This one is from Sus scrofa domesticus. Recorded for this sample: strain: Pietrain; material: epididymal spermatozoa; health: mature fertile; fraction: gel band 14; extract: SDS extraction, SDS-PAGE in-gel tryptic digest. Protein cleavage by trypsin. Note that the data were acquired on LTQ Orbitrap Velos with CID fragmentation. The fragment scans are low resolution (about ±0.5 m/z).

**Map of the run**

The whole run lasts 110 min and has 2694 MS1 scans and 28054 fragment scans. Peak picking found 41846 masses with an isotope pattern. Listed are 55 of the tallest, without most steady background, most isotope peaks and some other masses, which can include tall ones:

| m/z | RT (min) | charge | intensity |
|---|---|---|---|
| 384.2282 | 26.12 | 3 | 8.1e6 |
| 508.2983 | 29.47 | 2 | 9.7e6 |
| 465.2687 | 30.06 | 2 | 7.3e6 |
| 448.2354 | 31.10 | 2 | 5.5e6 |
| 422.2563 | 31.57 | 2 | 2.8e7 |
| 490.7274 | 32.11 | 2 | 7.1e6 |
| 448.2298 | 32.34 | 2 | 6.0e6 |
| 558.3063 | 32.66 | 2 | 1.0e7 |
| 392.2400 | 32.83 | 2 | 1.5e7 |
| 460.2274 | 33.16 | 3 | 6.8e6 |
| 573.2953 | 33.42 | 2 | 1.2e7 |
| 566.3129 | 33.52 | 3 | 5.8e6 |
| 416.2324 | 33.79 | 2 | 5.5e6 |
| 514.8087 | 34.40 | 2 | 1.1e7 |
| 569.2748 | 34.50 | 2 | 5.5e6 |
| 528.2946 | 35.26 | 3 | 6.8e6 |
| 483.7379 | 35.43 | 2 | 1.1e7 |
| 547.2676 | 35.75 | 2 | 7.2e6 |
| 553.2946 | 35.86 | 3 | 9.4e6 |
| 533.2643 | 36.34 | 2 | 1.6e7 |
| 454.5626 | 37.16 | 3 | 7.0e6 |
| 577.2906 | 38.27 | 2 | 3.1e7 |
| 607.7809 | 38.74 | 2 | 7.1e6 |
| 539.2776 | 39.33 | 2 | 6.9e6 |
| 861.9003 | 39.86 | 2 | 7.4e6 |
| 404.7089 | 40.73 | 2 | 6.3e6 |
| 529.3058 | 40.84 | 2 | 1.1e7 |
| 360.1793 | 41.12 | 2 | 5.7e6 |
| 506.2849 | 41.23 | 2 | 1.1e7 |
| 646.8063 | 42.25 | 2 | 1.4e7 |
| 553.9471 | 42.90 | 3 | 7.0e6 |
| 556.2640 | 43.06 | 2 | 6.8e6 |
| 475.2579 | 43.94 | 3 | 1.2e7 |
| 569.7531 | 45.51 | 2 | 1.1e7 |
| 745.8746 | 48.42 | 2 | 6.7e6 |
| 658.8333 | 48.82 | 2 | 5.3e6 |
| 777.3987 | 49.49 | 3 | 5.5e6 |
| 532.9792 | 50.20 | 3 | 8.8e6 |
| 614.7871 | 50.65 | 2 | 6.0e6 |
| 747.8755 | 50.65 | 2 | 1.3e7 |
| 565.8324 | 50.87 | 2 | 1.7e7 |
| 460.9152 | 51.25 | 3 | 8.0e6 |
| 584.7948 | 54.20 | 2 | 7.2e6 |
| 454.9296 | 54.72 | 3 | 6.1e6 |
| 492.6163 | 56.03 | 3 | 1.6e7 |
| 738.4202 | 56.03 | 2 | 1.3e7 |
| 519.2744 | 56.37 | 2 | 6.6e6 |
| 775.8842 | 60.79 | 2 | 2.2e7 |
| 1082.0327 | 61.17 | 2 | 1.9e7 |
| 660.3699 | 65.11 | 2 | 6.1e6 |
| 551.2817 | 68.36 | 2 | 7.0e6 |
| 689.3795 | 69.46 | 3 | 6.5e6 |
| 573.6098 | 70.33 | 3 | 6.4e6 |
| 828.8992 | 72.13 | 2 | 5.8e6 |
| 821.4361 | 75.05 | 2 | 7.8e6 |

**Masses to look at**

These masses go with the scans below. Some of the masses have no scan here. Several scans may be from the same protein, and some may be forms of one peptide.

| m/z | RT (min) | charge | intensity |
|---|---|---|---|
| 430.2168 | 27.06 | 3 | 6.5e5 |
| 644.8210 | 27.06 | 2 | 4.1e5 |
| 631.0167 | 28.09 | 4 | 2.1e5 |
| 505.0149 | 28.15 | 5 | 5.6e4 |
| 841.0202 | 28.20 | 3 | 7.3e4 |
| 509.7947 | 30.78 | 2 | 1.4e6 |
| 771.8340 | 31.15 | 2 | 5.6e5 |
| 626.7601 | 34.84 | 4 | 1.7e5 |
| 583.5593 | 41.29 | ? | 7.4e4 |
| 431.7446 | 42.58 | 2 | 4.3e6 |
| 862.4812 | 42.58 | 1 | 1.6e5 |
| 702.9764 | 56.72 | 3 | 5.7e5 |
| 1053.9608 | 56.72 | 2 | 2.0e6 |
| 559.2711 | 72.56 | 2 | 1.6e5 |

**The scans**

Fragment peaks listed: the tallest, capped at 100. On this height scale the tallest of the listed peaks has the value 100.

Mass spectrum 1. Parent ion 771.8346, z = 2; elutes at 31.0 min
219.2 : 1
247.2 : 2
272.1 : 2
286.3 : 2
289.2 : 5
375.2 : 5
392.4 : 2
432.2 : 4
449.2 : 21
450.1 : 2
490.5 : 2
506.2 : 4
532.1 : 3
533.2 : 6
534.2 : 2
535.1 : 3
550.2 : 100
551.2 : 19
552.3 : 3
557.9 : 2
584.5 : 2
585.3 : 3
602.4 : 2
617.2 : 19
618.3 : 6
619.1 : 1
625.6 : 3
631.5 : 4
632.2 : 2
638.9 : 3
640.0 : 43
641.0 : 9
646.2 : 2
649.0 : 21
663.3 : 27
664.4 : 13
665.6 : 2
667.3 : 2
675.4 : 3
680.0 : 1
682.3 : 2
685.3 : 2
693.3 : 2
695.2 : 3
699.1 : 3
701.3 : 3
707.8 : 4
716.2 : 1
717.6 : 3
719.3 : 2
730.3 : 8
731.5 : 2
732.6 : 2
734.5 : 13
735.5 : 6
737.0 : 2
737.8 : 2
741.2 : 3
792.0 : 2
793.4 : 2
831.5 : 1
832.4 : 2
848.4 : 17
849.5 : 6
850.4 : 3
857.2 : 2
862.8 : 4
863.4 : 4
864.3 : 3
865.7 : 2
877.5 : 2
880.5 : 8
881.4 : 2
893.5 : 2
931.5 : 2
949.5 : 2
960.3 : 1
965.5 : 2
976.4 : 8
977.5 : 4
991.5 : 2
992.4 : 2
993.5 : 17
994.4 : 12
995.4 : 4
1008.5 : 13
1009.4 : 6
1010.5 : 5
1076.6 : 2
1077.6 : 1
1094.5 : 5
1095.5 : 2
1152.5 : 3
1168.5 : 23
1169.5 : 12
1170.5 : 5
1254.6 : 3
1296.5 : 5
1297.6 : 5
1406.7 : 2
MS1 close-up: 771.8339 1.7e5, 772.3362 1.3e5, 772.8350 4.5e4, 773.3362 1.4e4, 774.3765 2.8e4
Proposed peptide: FVQC[Carbamidomethyl]C[Carbamidomethyl]NAITC[Carbamidomethyl]NR
Match confidence: confident, 99%
Peak annotations:
550.2,y4
640.0,y10-H2O++
663.3,y5
1168.5,y9
649.0,y10++
449.2,y3
551.2,y4 iso1
848.4,y7
993.5,b8
664.4,y5 iso1
734.5,y6
1008.5,y8
1169.5,y9 iso1
994.4,b8 iso1
976.4,b8-NH3
880.5,b7
735.5,y6 iso1
1009.4,y8 iso1
849.5,y7 iso1
533.2,y4-NH3
1094.5,b9
375.2,b3
1296.5,y10
1297.6,y10 iso1
289.2,y2
863.4,b7-NH3
432.2,y3-NH3
977.5,b8-NH3 iso1
535.1,b4
695.2,b5
1254.6,b10
247.2,b2
1095.5,b9 iso1
991.5,y8-NH3
646.2,y5-NH3
881.4,b7 iso1
450.1,y3 iso1
534.2,y4-NH3 iso1
992.4,y8-NH3 iso1

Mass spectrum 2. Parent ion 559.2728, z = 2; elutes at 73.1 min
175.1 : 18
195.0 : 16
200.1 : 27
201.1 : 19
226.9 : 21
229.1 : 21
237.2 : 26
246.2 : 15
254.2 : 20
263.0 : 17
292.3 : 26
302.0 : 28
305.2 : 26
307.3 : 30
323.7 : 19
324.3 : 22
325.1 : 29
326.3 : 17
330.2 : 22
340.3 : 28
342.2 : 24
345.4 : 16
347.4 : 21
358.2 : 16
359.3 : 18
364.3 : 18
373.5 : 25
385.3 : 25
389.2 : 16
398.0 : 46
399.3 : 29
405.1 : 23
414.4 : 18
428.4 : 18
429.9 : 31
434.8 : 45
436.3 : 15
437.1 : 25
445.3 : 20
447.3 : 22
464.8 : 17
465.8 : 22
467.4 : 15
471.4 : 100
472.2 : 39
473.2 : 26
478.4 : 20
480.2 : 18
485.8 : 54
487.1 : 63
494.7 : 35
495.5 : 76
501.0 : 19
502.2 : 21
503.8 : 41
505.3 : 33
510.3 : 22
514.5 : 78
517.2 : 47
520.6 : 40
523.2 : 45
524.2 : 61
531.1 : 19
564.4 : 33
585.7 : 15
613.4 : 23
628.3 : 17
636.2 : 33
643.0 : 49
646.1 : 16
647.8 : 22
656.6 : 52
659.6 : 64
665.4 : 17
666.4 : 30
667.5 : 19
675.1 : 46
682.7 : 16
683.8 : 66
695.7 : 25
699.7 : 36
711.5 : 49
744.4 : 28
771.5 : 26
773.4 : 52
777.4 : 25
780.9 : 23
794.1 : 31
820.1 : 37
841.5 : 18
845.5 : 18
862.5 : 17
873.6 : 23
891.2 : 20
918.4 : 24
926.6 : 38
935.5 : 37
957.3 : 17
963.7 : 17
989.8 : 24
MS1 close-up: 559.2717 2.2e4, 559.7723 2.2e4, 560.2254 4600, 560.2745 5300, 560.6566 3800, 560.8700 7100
Proposed peptide: no peptide assigned

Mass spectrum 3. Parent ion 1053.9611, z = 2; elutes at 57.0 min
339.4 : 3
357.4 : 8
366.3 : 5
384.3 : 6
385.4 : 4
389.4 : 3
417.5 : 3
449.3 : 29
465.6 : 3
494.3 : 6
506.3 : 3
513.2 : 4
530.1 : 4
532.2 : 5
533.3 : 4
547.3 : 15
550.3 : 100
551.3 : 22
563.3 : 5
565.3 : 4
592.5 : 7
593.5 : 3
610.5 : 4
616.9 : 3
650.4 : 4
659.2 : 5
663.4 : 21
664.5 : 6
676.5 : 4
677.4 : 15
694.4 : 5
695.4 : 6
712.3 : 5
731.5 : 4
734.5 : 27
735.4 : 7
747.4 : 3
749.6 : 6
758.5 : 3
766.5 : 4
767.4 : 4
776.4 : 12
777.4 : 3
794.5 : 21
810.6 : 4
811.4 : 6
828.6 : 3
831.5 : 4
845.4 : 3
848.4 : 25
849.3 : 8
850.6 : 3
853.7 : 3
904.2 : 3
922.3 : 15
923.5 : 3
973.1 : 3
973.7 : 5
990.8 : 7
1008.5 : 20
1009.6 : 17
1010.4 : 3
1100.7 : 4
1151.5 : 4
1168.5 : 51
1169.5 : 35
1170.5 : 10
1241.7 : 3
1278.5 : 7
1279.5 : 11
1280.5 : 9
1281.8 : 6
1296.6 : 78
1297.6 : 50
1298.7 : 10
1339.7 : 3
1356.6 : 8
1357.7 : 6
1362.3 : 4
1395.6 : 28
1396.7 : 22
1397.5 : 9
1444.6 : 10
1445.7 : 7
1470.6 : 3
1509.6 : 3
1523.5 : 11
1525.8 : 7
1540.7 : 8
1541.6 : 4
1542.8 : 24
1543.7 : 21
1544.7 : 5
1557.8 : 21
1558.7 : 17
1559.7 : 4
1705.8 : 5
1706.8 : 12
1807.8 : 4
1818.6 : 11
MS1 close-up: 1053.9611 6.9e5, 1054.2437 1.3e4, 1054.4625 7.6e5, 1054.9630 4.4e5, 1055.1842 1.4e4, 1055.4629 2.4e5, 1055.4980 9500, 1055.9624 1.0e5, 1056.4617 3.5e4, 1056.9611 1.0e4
Compared with scan 1, this peptide measures about 564.25 Da heavier. Recurring here: scan 1's y3, y4, y5, y6, y7, y8, y9 and y10. Moved by the same mass: scan 1's b2 to 811.4 (b7 here), b7 to 1444.6 (b12 here), b8 to 1557.8 (b13 here).
Proposed peptide: SNSLYFVQC[Carbamidomethyl]C[Carbamidomethyl]NAITC[Carbamidomethyl]NR
Match confidence: confident, 99%
Peak annotations:
550.3,y4
1296.6,y10
1168.5,y9
1297.6,y10 iso1
1169.5,y9 iso1
449.3,y3
1395.6,y11
734.5,y6
848.4,y7
1542.8,y12
1396.7,y11 iso1
551.3,y4 iso1
663.4,y5
1557.8,b13
1543.7,y12 iso1
794.5,b7-NH3
1008.5,y8
1558.7,b13 iso1
547.3,b5-H2O
1279.5,y10-NH3
1444.6,b12
1280.5,y10-NH3 iso1
1540.7,b13-NH3
849.3,y7 iso1
1356.6,b11-NH3
735.4,y6 iso1
1445.7,b12 iso1
1278.5,y10-H2O
1525.8,y12-NH3
695.4,b6-NH3
664.5,y5 iso1
811.4,b7
1357.7,b11-NH3 iso1
384.3,b4-H2O
1705.8,y13
694.4,b6-H2O
1541.6,b13-NH3 iso1
1151.5,y9-NH3
831.5,y7-NH3
565.3,b5
1241.7,b10-H2O

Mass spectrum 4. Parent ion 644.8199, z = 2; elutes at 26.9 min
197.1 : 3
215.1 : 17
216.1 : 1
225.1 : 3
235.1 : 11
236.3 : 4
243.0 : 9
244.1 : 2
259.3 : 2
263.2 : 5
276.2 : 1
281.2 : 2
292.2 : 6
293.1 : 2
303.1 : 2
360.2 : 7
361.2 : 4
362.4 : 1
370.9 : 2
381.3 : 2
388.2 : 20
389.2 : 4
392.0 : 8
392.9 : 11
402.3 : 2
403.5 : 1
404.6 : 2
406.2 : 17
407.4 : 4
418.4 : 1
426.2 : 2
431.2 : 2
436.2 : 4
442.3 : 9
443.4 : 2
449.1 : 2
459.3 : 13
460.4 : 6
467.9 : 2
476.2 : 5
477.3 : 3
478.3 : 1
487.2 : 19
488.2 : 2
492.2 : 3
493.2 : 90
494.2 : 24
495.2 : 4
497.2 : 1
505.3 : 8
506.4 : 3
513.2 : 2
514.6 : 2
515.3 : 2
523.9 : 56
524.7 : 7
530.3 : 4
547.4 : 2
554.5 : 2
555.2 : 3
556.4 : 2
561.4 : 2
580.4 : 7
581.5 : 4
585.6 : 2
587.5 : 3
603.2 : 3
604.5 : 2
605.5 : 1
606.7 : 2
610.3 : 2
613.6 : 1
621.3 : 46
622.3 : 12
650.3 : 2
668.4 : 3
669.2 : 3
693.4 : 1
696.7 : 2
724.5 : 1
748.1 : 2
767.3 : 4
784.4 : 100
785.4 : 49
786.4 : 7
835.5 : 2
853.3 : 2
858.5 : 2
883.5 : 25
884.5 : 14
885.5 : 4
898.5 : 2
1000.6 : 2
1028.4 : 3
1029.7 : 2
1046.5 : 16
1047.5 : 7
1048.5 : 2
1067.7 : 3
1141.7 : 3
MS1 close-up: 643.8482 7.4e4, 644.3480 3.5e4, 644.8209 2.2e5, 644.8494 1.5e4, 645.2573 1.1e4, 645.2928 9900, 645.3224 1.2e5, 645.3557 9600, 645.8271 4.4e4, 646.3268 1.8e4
Proposed peptide: EIYVYKGC[Carbamidomethyl]TR
Match confidence: confident, 99%
Peak annotations:
784.4,y6
493.2,y4
523.9,y8++
785.4,y6 iso1
621.3,y5
883.5,y7
494.2,y4 iso1
388.2,b3-H2O
487.2,b4-H2O
406.2,b3
215.1,a2
1046.5,y8
884.5,y7 iso1
622.3,y5 iso1
392.9,y6++
442.3,y7++
243.0,b2
505.3,b4
580.4,y9++
1047.5,y8 iso1
476.2,y4-NH3
436.2,y3
767.3,y6-NH3
407.4,b3 iso1
506.4,b4 iso1
668.4,b5
225.1,b2-H2O
603.2,y5-H2O
488.2,b4-H2O iso1
835.5,b7-H2O

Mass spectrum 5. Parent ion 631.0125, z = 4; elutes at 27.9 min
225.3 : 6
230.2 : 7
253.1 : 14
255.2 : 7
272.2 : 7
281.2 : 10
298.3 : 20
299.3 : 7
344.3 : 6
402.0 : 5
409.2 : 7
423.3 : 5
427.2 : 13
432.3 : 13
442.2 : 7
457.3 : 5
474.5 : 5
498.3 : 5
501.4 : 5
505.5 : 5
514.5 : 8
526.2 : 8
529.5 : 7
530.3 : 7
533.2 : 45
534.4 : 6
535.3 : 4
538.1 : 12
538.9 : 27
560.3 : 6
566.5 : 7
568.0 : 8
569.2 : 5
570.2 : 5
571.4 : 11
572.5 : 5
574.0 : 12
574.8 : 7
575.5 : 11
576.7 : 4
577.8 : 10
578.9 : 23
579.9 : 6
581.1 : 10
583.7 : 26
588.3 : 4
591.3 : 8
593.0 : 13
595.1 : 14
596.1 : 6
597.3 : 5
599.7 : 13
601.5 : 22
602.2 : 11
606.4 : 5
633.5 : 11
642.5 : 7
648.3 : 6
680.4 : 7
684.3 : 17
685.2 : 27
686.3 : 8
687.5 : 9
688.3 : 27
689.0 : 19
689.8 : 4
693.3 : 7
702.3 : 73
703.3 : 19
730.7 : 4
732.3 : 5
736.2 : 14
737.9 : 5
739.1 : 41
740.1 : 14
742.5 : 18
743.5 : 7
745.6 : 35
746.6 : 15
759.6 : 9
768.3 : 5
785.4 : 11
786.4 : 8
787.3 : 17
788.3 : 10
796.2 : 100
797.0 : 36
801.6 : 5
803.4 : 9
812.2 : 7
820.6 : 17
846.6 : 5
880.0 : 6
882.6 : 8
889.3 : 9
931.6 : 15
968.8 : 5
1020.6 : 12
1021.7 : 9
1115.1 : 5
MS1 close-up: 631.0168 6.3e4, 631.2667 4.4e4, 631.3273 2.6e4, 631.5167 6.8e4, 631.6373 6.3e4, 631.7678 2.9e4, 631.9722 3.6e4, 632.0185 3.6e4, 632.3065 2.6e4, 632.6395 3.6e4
Proposed peptide: C[Carbamidomethyl]HEC[Carbamidomethyl]DTKNTFAC[Carbamidomethyl]DHIVTC[Carbamidomethyl]PR
Match confidence: fairly confident, 90%
Peak annotations:
796.2,y13++
702.3,b5
533.2,y4
739.1,y12++
745.6,y6
688.3,y11++
298.3,b2
703.3,b5 iso1
742.5,y18+++
684.3,b5-H2O
820.6,b13++
746.6,y6 iso1
931.6,b7
427.2,b3
432.3,y3
574.0,b9++ or y14+++
785.4,b6-H2O
889.3,b14++
803.4,b6
882.6,y7
272.2,y2
409.2,b3-H2O
534.4,y4 iso1

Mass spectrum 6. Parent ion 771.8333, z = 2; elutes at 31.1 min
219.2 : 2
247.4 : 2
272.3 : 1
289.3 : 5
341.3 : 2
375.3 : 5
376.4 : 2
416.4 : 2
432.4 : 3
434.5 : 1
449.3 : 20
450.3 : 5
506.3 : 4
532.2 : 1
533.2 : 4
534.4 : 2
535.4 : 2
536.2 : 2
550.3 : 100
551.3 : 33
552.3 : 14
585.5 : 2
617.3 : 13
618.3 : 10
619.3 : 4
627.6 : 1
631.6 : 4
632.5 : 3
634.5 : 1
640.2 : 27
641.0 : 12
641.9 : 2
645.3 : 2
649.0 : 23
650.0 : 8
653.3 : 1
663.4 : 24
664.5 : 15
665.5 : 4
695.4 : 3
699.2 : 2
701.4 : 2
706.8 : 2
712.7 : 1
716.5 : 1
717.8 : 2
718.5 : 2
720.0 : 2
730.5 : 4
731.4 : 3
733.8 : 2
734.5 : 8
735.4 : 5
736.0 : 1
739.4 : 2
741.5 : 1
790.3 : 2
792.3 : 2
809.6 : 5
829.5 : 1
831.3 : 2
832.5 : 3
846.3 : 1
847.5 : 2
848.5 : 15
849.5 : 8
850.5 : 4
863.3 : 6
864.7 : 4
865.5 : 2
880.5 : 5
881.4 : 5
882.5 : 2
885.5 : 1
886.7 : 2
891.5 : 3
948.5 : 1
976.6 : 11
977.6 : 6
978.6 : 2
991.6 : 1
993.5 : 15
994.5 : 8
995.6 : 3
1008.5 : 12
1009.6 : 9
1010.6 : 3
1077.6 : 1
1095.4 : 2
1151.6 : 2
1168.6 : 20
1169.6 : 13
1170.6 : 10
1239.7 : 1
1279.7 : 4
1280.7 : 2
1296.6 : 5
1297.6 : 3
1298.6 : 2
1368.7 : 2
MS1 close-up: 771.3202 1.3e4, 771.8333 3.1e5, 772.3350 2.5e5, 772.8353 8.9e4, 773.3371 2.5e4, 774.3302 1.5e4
The same precursor as scan 1 and at about the same time. Recurring here: that scan's y4, y5, y6, y7, y8, y9, y10 and y10++.
Proposed peptide: FVQC[Carbamidomethyl]C[Carbamidomethyl]NAITC[Carbamidomethyl]NR
Match confidence: confident, 99%
Peak annotations:
550.3,y4
551.3,y4 iso1
663.4,y5
649.0,y10++
449.3,y3
1168.6,y9
993.5,b8
848.5,y7
1169.6,y9 iso1
1008.5,y8
976.6,b8-NH3
1009.6,y8 iso1
994.5,b8 iso1
734.5,y6
849.5,y7 iso1
977.6,b8-NH3 iso1
289.3,y2
375.3,b3
450.3,y3 iso1
735.4,y6 iso1
880.5,b7
1296.6,y10
533.2,y4-NH3
695.4,b5
1297.6,y10 iso1
535.4,b4
247.4,b2
1151.6,y9-NH3
534.4,y4-NH3 iso1
376.4,b3 iso1

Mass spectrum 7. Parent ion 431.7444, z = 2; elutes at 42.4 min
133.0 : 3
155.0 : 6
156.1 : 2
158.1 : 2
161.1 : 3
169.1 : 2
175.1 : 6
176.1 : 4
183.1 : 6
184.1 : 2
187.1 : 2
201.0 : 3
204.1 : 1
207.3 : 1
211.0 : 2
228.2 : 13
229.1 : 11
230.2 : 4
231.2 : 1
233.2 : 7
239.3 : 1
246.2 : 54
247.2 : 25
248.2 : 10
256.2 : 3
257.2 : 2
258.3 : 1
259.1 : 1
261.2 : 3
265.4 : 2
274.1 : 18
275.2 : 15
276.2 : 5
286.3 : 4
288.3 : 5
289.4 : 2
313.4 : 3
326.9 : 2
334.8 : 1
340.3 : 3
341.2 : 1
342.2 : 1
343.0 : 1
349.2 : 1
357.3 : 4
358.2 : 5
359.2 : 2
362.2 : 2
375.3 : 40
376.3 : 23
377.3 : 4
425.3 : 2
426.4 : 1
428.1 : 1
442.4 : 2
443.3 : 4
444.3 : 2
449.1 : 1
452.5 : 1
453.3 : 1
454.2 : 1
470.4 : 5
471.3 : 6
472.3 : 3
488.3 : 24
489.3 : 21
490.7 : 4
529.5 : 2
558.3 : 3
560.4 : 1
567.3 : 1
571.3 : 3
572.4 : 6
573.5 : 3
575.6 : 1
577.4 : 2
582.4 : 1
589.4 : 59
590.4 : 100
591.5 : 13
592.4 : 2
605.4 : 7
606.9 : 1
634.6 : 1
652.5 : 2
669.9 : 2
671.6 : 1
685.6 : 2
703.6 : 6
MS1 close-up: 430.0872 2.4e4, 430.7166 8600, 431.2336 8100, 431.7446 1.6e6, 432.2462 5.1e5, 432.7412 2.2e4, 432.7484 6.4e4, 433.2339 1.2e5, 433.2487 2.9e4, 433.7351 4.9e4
Proposed peptide: C[Carbamidomethyl]LTLSIR
Match confidence: confident, 98%
Peak annotations:
589.4,y5
246.2,a2
375.3,y3
488.3,y4
274.1,b2
175.1,y1
572.4,y5-NH3
288.3,y2
256.2,b2-H2O
133.0,a1
158.1,y1-NH3

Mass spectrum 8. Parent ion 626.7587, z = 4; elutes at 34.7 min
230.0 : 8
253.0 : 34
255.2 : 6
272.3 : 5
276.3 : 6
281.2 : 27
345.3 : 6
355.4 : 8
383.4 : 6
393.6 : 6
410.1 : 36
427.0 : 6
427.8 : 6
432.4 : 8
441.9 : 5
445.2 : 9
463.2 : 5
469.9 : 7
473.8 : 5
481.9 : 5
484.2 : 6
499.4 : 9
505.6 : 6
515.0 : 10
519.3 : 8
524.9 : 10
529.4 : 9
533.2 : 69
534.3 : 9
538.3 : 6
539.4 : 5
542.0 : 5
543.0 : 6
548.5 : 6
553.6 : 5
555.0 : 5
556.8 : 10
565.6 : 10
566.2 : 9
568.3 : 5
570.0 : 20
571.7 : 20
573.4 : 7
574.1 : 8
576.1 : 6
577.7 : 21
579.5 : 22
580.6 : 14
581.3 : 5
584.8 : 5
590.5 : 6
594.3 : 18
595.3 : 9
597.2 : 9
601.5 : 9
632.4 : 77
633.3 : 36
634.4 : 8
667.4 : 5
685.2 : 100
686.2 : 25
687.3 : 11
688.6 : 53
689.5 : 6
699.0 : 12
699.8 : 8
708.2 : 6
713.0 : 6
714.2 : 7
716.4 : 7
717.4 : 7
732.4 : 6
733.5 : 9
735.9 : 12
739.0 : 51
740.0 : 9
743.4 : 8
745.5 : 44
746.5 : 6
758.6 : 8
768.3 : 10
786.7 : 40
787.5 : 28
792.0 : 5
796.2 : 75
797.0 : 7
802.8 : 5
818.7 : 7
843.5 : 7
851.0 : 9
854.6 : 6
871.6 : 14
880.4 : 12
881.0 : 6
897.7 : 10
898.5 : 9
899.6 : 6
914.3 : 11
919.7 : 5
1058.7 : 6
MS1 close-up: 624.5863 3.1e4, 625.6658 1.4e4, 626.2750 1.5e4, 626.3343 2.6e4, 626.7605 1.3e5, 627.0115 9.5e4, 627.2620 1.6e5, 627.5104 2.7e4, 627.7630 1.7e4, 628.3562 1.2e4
Relative to scan 5, this peptide measures about 17.02 Da lighter. Shared peaks include that scan's y2, y3, y4, y6, y11++, y12++ and y13++. Moved by the same mass, divided by the ion's charge: that scan's b2 to 281.2, b3 to 410.1, b5 to 685.2, b7 to 914.3, b14++ to 880.4.
Proposed peptide: C[Pyro-carbamidomethyl]HEC[Carbamidomethyl]DTKNTFAC[Carbamidomethyl]DHIVTC[Carbamidomethyl]PR
Match confidence: leaning, 75%
Peak annotations:
685.2,b5
632.4,y5
796.2,y13++
533.2,y4
688.6,y11++
739.0,y12++
745.5,y6
410.1,b3
633.3,y5 iso1
253.0,a2
281.2,b2
686.2,b5 iso1
579.5,y9++
570.0,b4
880.4,b14++
914.3,b7
565.6,b9++
768.3,b6-H2O
499.4,y8++
534.3,y4 iso1
432.4,y3
746.5,y6 iso1
272.3,y2

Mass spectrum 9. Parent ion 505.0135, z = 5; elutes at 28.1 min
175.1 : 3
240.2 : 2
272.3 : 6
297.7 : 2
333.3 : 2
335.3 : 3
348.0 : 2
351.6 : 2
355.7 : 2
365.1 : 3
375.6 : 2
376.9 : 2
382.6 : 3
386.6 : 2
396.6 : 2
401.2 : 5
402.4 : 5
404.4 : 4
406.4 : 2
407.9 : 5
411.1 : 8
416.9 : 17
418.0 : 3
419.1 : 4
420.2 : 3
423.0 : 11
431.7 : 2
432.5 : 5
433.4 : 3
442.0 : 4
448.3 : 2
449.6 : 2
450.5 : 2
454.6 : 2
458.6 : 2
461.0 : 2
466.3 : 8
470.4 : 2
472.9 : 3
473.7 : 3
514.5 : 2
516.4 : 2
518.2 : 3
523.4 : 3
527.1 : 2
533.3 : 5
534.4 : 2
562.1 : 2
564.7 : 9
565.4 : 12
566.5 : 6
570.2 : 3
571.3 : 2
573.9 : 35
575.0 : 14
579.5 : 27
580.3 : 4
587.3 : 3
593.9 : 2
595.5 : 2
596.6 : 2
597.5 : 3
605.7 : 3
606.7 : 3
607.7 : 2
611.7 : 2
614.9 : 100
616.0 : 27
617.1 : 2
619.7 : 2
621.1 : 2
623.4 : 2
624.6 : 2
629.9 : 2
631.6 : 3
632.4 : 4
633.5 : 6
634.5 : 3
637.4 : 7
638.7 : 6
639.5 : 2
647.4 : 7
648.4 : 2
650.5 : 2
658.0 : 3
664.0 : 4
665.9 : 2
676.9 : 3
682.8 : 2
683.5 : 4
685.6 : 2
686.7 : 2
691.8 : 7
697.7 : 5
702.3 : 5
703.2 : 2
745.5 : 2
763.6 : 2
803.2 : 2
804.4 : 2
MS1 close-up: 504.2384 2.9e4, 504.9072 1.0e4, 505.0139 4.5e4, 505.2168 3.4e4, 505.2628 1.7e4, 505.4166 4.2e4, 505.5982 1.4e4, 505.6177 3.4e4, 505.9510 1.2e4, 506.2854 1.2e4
The same neutral mass as scan 5, in a different charge state and at about the same time. The peaks in common include that scan's b5, y2, y4 and y6.
Proposed peptide: C[Carbamidomethyl]HEC[Carbamidomethyl]DTKNTFAC[Carbamidomethyl]DHIVTC[Carbamidomethyl]PR
Match confidence: confident, 99%
Peak annotations:
614.9,y10++
573.9,b9++ or y14+++
579.5,y9++
272.3,y2
702.3,b5
533.3,y4
632.4,y5
587.3,b4
703.2,b5 iso1
745.5,y6

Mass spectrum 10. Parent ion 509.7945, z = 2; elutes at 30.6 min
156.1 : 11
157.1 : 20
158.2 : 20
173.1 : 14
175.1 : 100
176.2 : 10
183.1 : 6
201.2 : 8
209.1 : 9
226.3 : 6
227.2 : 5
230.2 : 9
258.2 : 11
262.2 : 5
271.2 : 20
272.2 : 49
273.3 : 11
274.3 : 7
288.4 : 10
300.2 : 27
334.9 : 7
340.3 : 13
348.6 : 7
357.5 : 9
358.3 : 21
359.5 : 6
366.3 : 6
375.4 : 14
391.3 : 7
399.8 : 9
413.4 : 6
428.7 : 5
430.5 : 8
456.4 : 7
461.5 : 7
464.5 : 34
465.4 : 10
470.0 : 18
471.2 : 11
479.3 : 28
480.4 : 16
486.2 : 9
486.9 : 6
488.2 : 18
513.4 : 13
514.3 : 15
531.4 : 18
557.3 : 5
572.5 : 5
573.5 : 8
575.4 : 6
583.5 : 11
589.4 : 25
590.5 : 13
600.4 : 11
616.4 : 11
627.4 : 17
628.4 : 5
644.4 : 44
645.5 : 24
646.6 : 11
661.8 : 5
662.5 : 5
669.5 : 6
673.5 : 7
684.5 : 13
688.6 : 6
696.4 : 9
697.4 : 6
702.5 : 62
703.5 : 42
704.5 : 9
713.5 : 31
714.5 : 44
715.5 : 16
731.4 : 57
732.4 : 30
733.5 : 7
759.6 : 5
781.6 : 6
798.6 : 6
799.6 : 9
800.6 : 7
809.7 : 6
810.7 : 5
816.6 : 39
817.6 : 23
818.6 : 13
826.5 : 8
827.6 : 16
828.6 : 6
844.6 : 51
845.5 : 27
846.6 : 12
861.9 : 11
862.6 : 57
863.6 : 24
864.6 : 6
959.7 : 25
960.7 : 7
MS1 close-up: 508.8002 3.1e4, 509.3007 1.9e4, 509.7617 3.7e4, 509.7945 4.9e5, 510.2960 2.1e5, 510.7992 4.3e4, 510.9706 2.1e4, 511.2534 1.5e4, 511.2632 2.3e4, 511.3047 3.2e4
Relative to scan 7, this peptide measures about 156.10 Da heavier. Recurring here: scan 7's y1, y2, y3 and y5.
Proposed peptide: RC[Carbamidomethyl]LTLSIR
Match confidence: confident, 99%
Peak annotations:
175.1,y1
702.5,y6
862.6,y7
731.4,b6
844.6,b7
644.4,b5
732.4,b6 iso1
300.2,b2-NH3
589.4,y5
645.5,b5 iso1
863.6,y7 iso1
271.2,y2-NH3
531.4,b4
375.4,y3
513.4,b4-H2O
616.4,a5
288.4,y2
826.5,b7-H2O
413.4,b3-NH3

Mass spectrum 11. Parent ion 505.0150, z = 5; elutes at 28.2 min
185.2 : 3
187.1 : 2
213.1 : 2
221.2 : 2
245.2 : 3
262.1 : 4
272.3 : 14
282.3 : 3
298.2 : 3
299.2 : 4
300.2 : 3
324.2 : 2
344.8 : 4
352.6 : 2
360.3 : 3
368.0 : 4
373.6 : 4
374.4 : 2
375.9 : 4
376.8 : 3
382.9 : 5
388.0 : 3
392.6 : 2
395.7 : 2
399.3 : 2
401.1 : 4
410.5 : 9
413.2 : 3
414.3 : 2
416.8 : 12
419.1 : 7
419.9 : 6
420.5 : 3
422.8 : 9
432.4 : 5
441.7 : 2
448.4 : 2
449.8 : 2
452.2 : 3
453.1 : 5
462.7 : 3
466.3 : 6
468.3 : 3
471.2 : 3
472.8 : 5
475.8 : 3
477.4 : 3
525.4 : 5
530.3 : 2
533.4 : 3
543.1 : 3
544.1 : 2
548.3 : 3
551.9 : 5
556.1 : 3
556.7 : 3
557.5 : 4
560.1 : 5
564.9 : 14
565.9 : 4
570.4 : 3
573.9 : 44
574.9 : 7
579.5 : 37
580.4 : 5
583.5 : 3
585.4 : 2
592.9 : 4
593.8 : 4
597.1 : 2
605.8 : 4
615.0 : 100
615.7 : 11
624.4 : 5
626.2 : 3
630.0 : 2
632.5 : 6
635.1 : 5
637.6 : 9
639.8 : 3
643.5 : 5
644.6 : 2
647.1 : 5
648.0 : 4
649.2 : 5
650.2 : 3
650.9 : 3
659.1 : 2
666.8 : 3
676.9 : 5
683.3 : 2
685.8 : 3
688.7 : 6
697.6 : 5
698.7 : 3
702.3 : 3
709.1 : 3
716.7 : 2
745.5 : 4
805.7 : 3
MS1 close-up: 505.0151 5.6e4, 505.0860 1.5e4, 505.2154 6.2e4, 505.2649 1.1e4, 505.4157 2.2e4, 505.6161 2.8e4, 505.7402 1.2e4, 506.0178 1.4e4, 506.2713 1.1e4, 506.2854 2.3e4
Same precursor as scan 9 and at about the same time. The peaks in common include that scan's b5, y2, y4, y5, y6, y9++ and y10++.
Proposed peptide: C[Carbamidomethyl]HEC[Carbamidomethyl]DTKNTFAC[Carbamidomethyl]DHIVTC[Carbamidomethyl]PR
Match confidence: confident, 99%
Peak annotations:
615.0,y10++
573.9,b9++ or y14+++
579.5,y9++
272.3,y2
564.9,b9-H2O++
410.5,y10+++
632.5,y5
745.5,y6
702.3,b5
533.4,y4
298.2,b2

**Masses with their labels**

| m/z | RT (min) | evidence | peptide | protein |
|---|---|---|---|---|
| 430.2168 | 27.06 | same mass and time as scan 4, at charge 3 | EIYVYKGC[Carbamidomethyl]TR | UPAR/Ly6 domain-containing protein (A0A8D2C2K2) |
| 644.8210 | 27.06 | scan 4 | EIYVYKGC[Carbamidomethyl]TR | UPAR/Ly6 domain-containing protein (A0A8D2C2K2) |
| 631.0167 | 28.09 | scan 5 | C[Carbamidomethyl]HEC[Carbamidomethyl]DTKNTFAC[Carbamidomethyl]DHIVTC[Carbamidomethyl]PR | UPAR/Ly6 domain-containing protein (A0A8D2C2K2) |
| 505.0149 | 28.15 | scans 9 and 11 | C[Carbamidomethyl]HEC[Carbamidomethyl]DTKNTFAC[Carbamidomethyl]DHIVTC[Carbamidomethyl]PR | UPAR/Ly6 domain-containing protein (A0A8D2C2K2) |
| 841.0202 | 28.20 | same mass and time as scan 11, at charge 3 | C[Carbamidomethyl]HEC[Carbamidomethyl]DTKNTFAC[Carbamidomethyl]DHIVTC[Carbamidomethyl]PR | UPAR/Ly6 domain-containing protein (A0A8D2C2K2) |
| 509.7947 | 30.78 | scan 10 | RC[Carbamidomethyl]LTLSIR | UPAR/Ly6 domain-containing protein (A0A8D2C2K2) |
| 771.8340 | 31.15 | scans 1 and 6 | FVQC[Carbamidomethyl]C[Carbamidomethyl]NAITC[Carbamidomethyl]NR | UPAR/Ly6 domain-containing protein (A0A8D2C2K2) |
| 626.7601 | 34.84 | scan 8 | C[Pyro-carbamidomethyl]HEC[Carbamidomethyl]DTKNTFAC[Carbamidomethyl]DHIVTC[Carbamidomethyl]PR (uncertain) | UPAR/Ly6 domain-containing protein (A0A8D2C2K2), if the peptide is right |
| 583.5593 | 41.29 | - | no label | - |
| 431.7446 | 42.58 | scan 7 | C[Carbamidomethyl]LTLSIR | UPAR/Ly6 domain-containing protein (A0A8D2C2K2) |
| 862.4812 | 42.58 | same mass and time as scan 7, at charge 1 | C[Carbamidomethyl]LTLSIR | UPAR/Ly6 domain-containing protein (A0A8D2C2K2) |
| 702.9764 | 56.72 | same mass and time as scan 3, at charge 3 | SNSLYFVQC[Carbamidomethyl]C[Carbamidomethyl]NAITC[Carbamidomethyl]NR | UPAR/Ly6 domain-containing protein (A0A8D2C2K2) |
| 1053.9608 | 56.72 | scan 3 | SNSLYFVQC[Carbamidomethyl]C[Carbamidomethyl]NAITC[Carbamidomethyl]NR | UPAR/Ly6 domain-containing protein (A0A8D2C2K2) |
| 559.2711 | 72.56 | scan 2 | no label | - |

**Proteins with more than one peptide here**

- Scans 1, 3, 4, 5, 6, 7, 9, 10 and 11: 6 peptides of UPAR/Ly6 domain-containing protein (A0A8D2C2K2). These scans cover residues 28-47, 51-58, 63-72 and 93-109 of its 154 residues. Scan 8 may belong here too.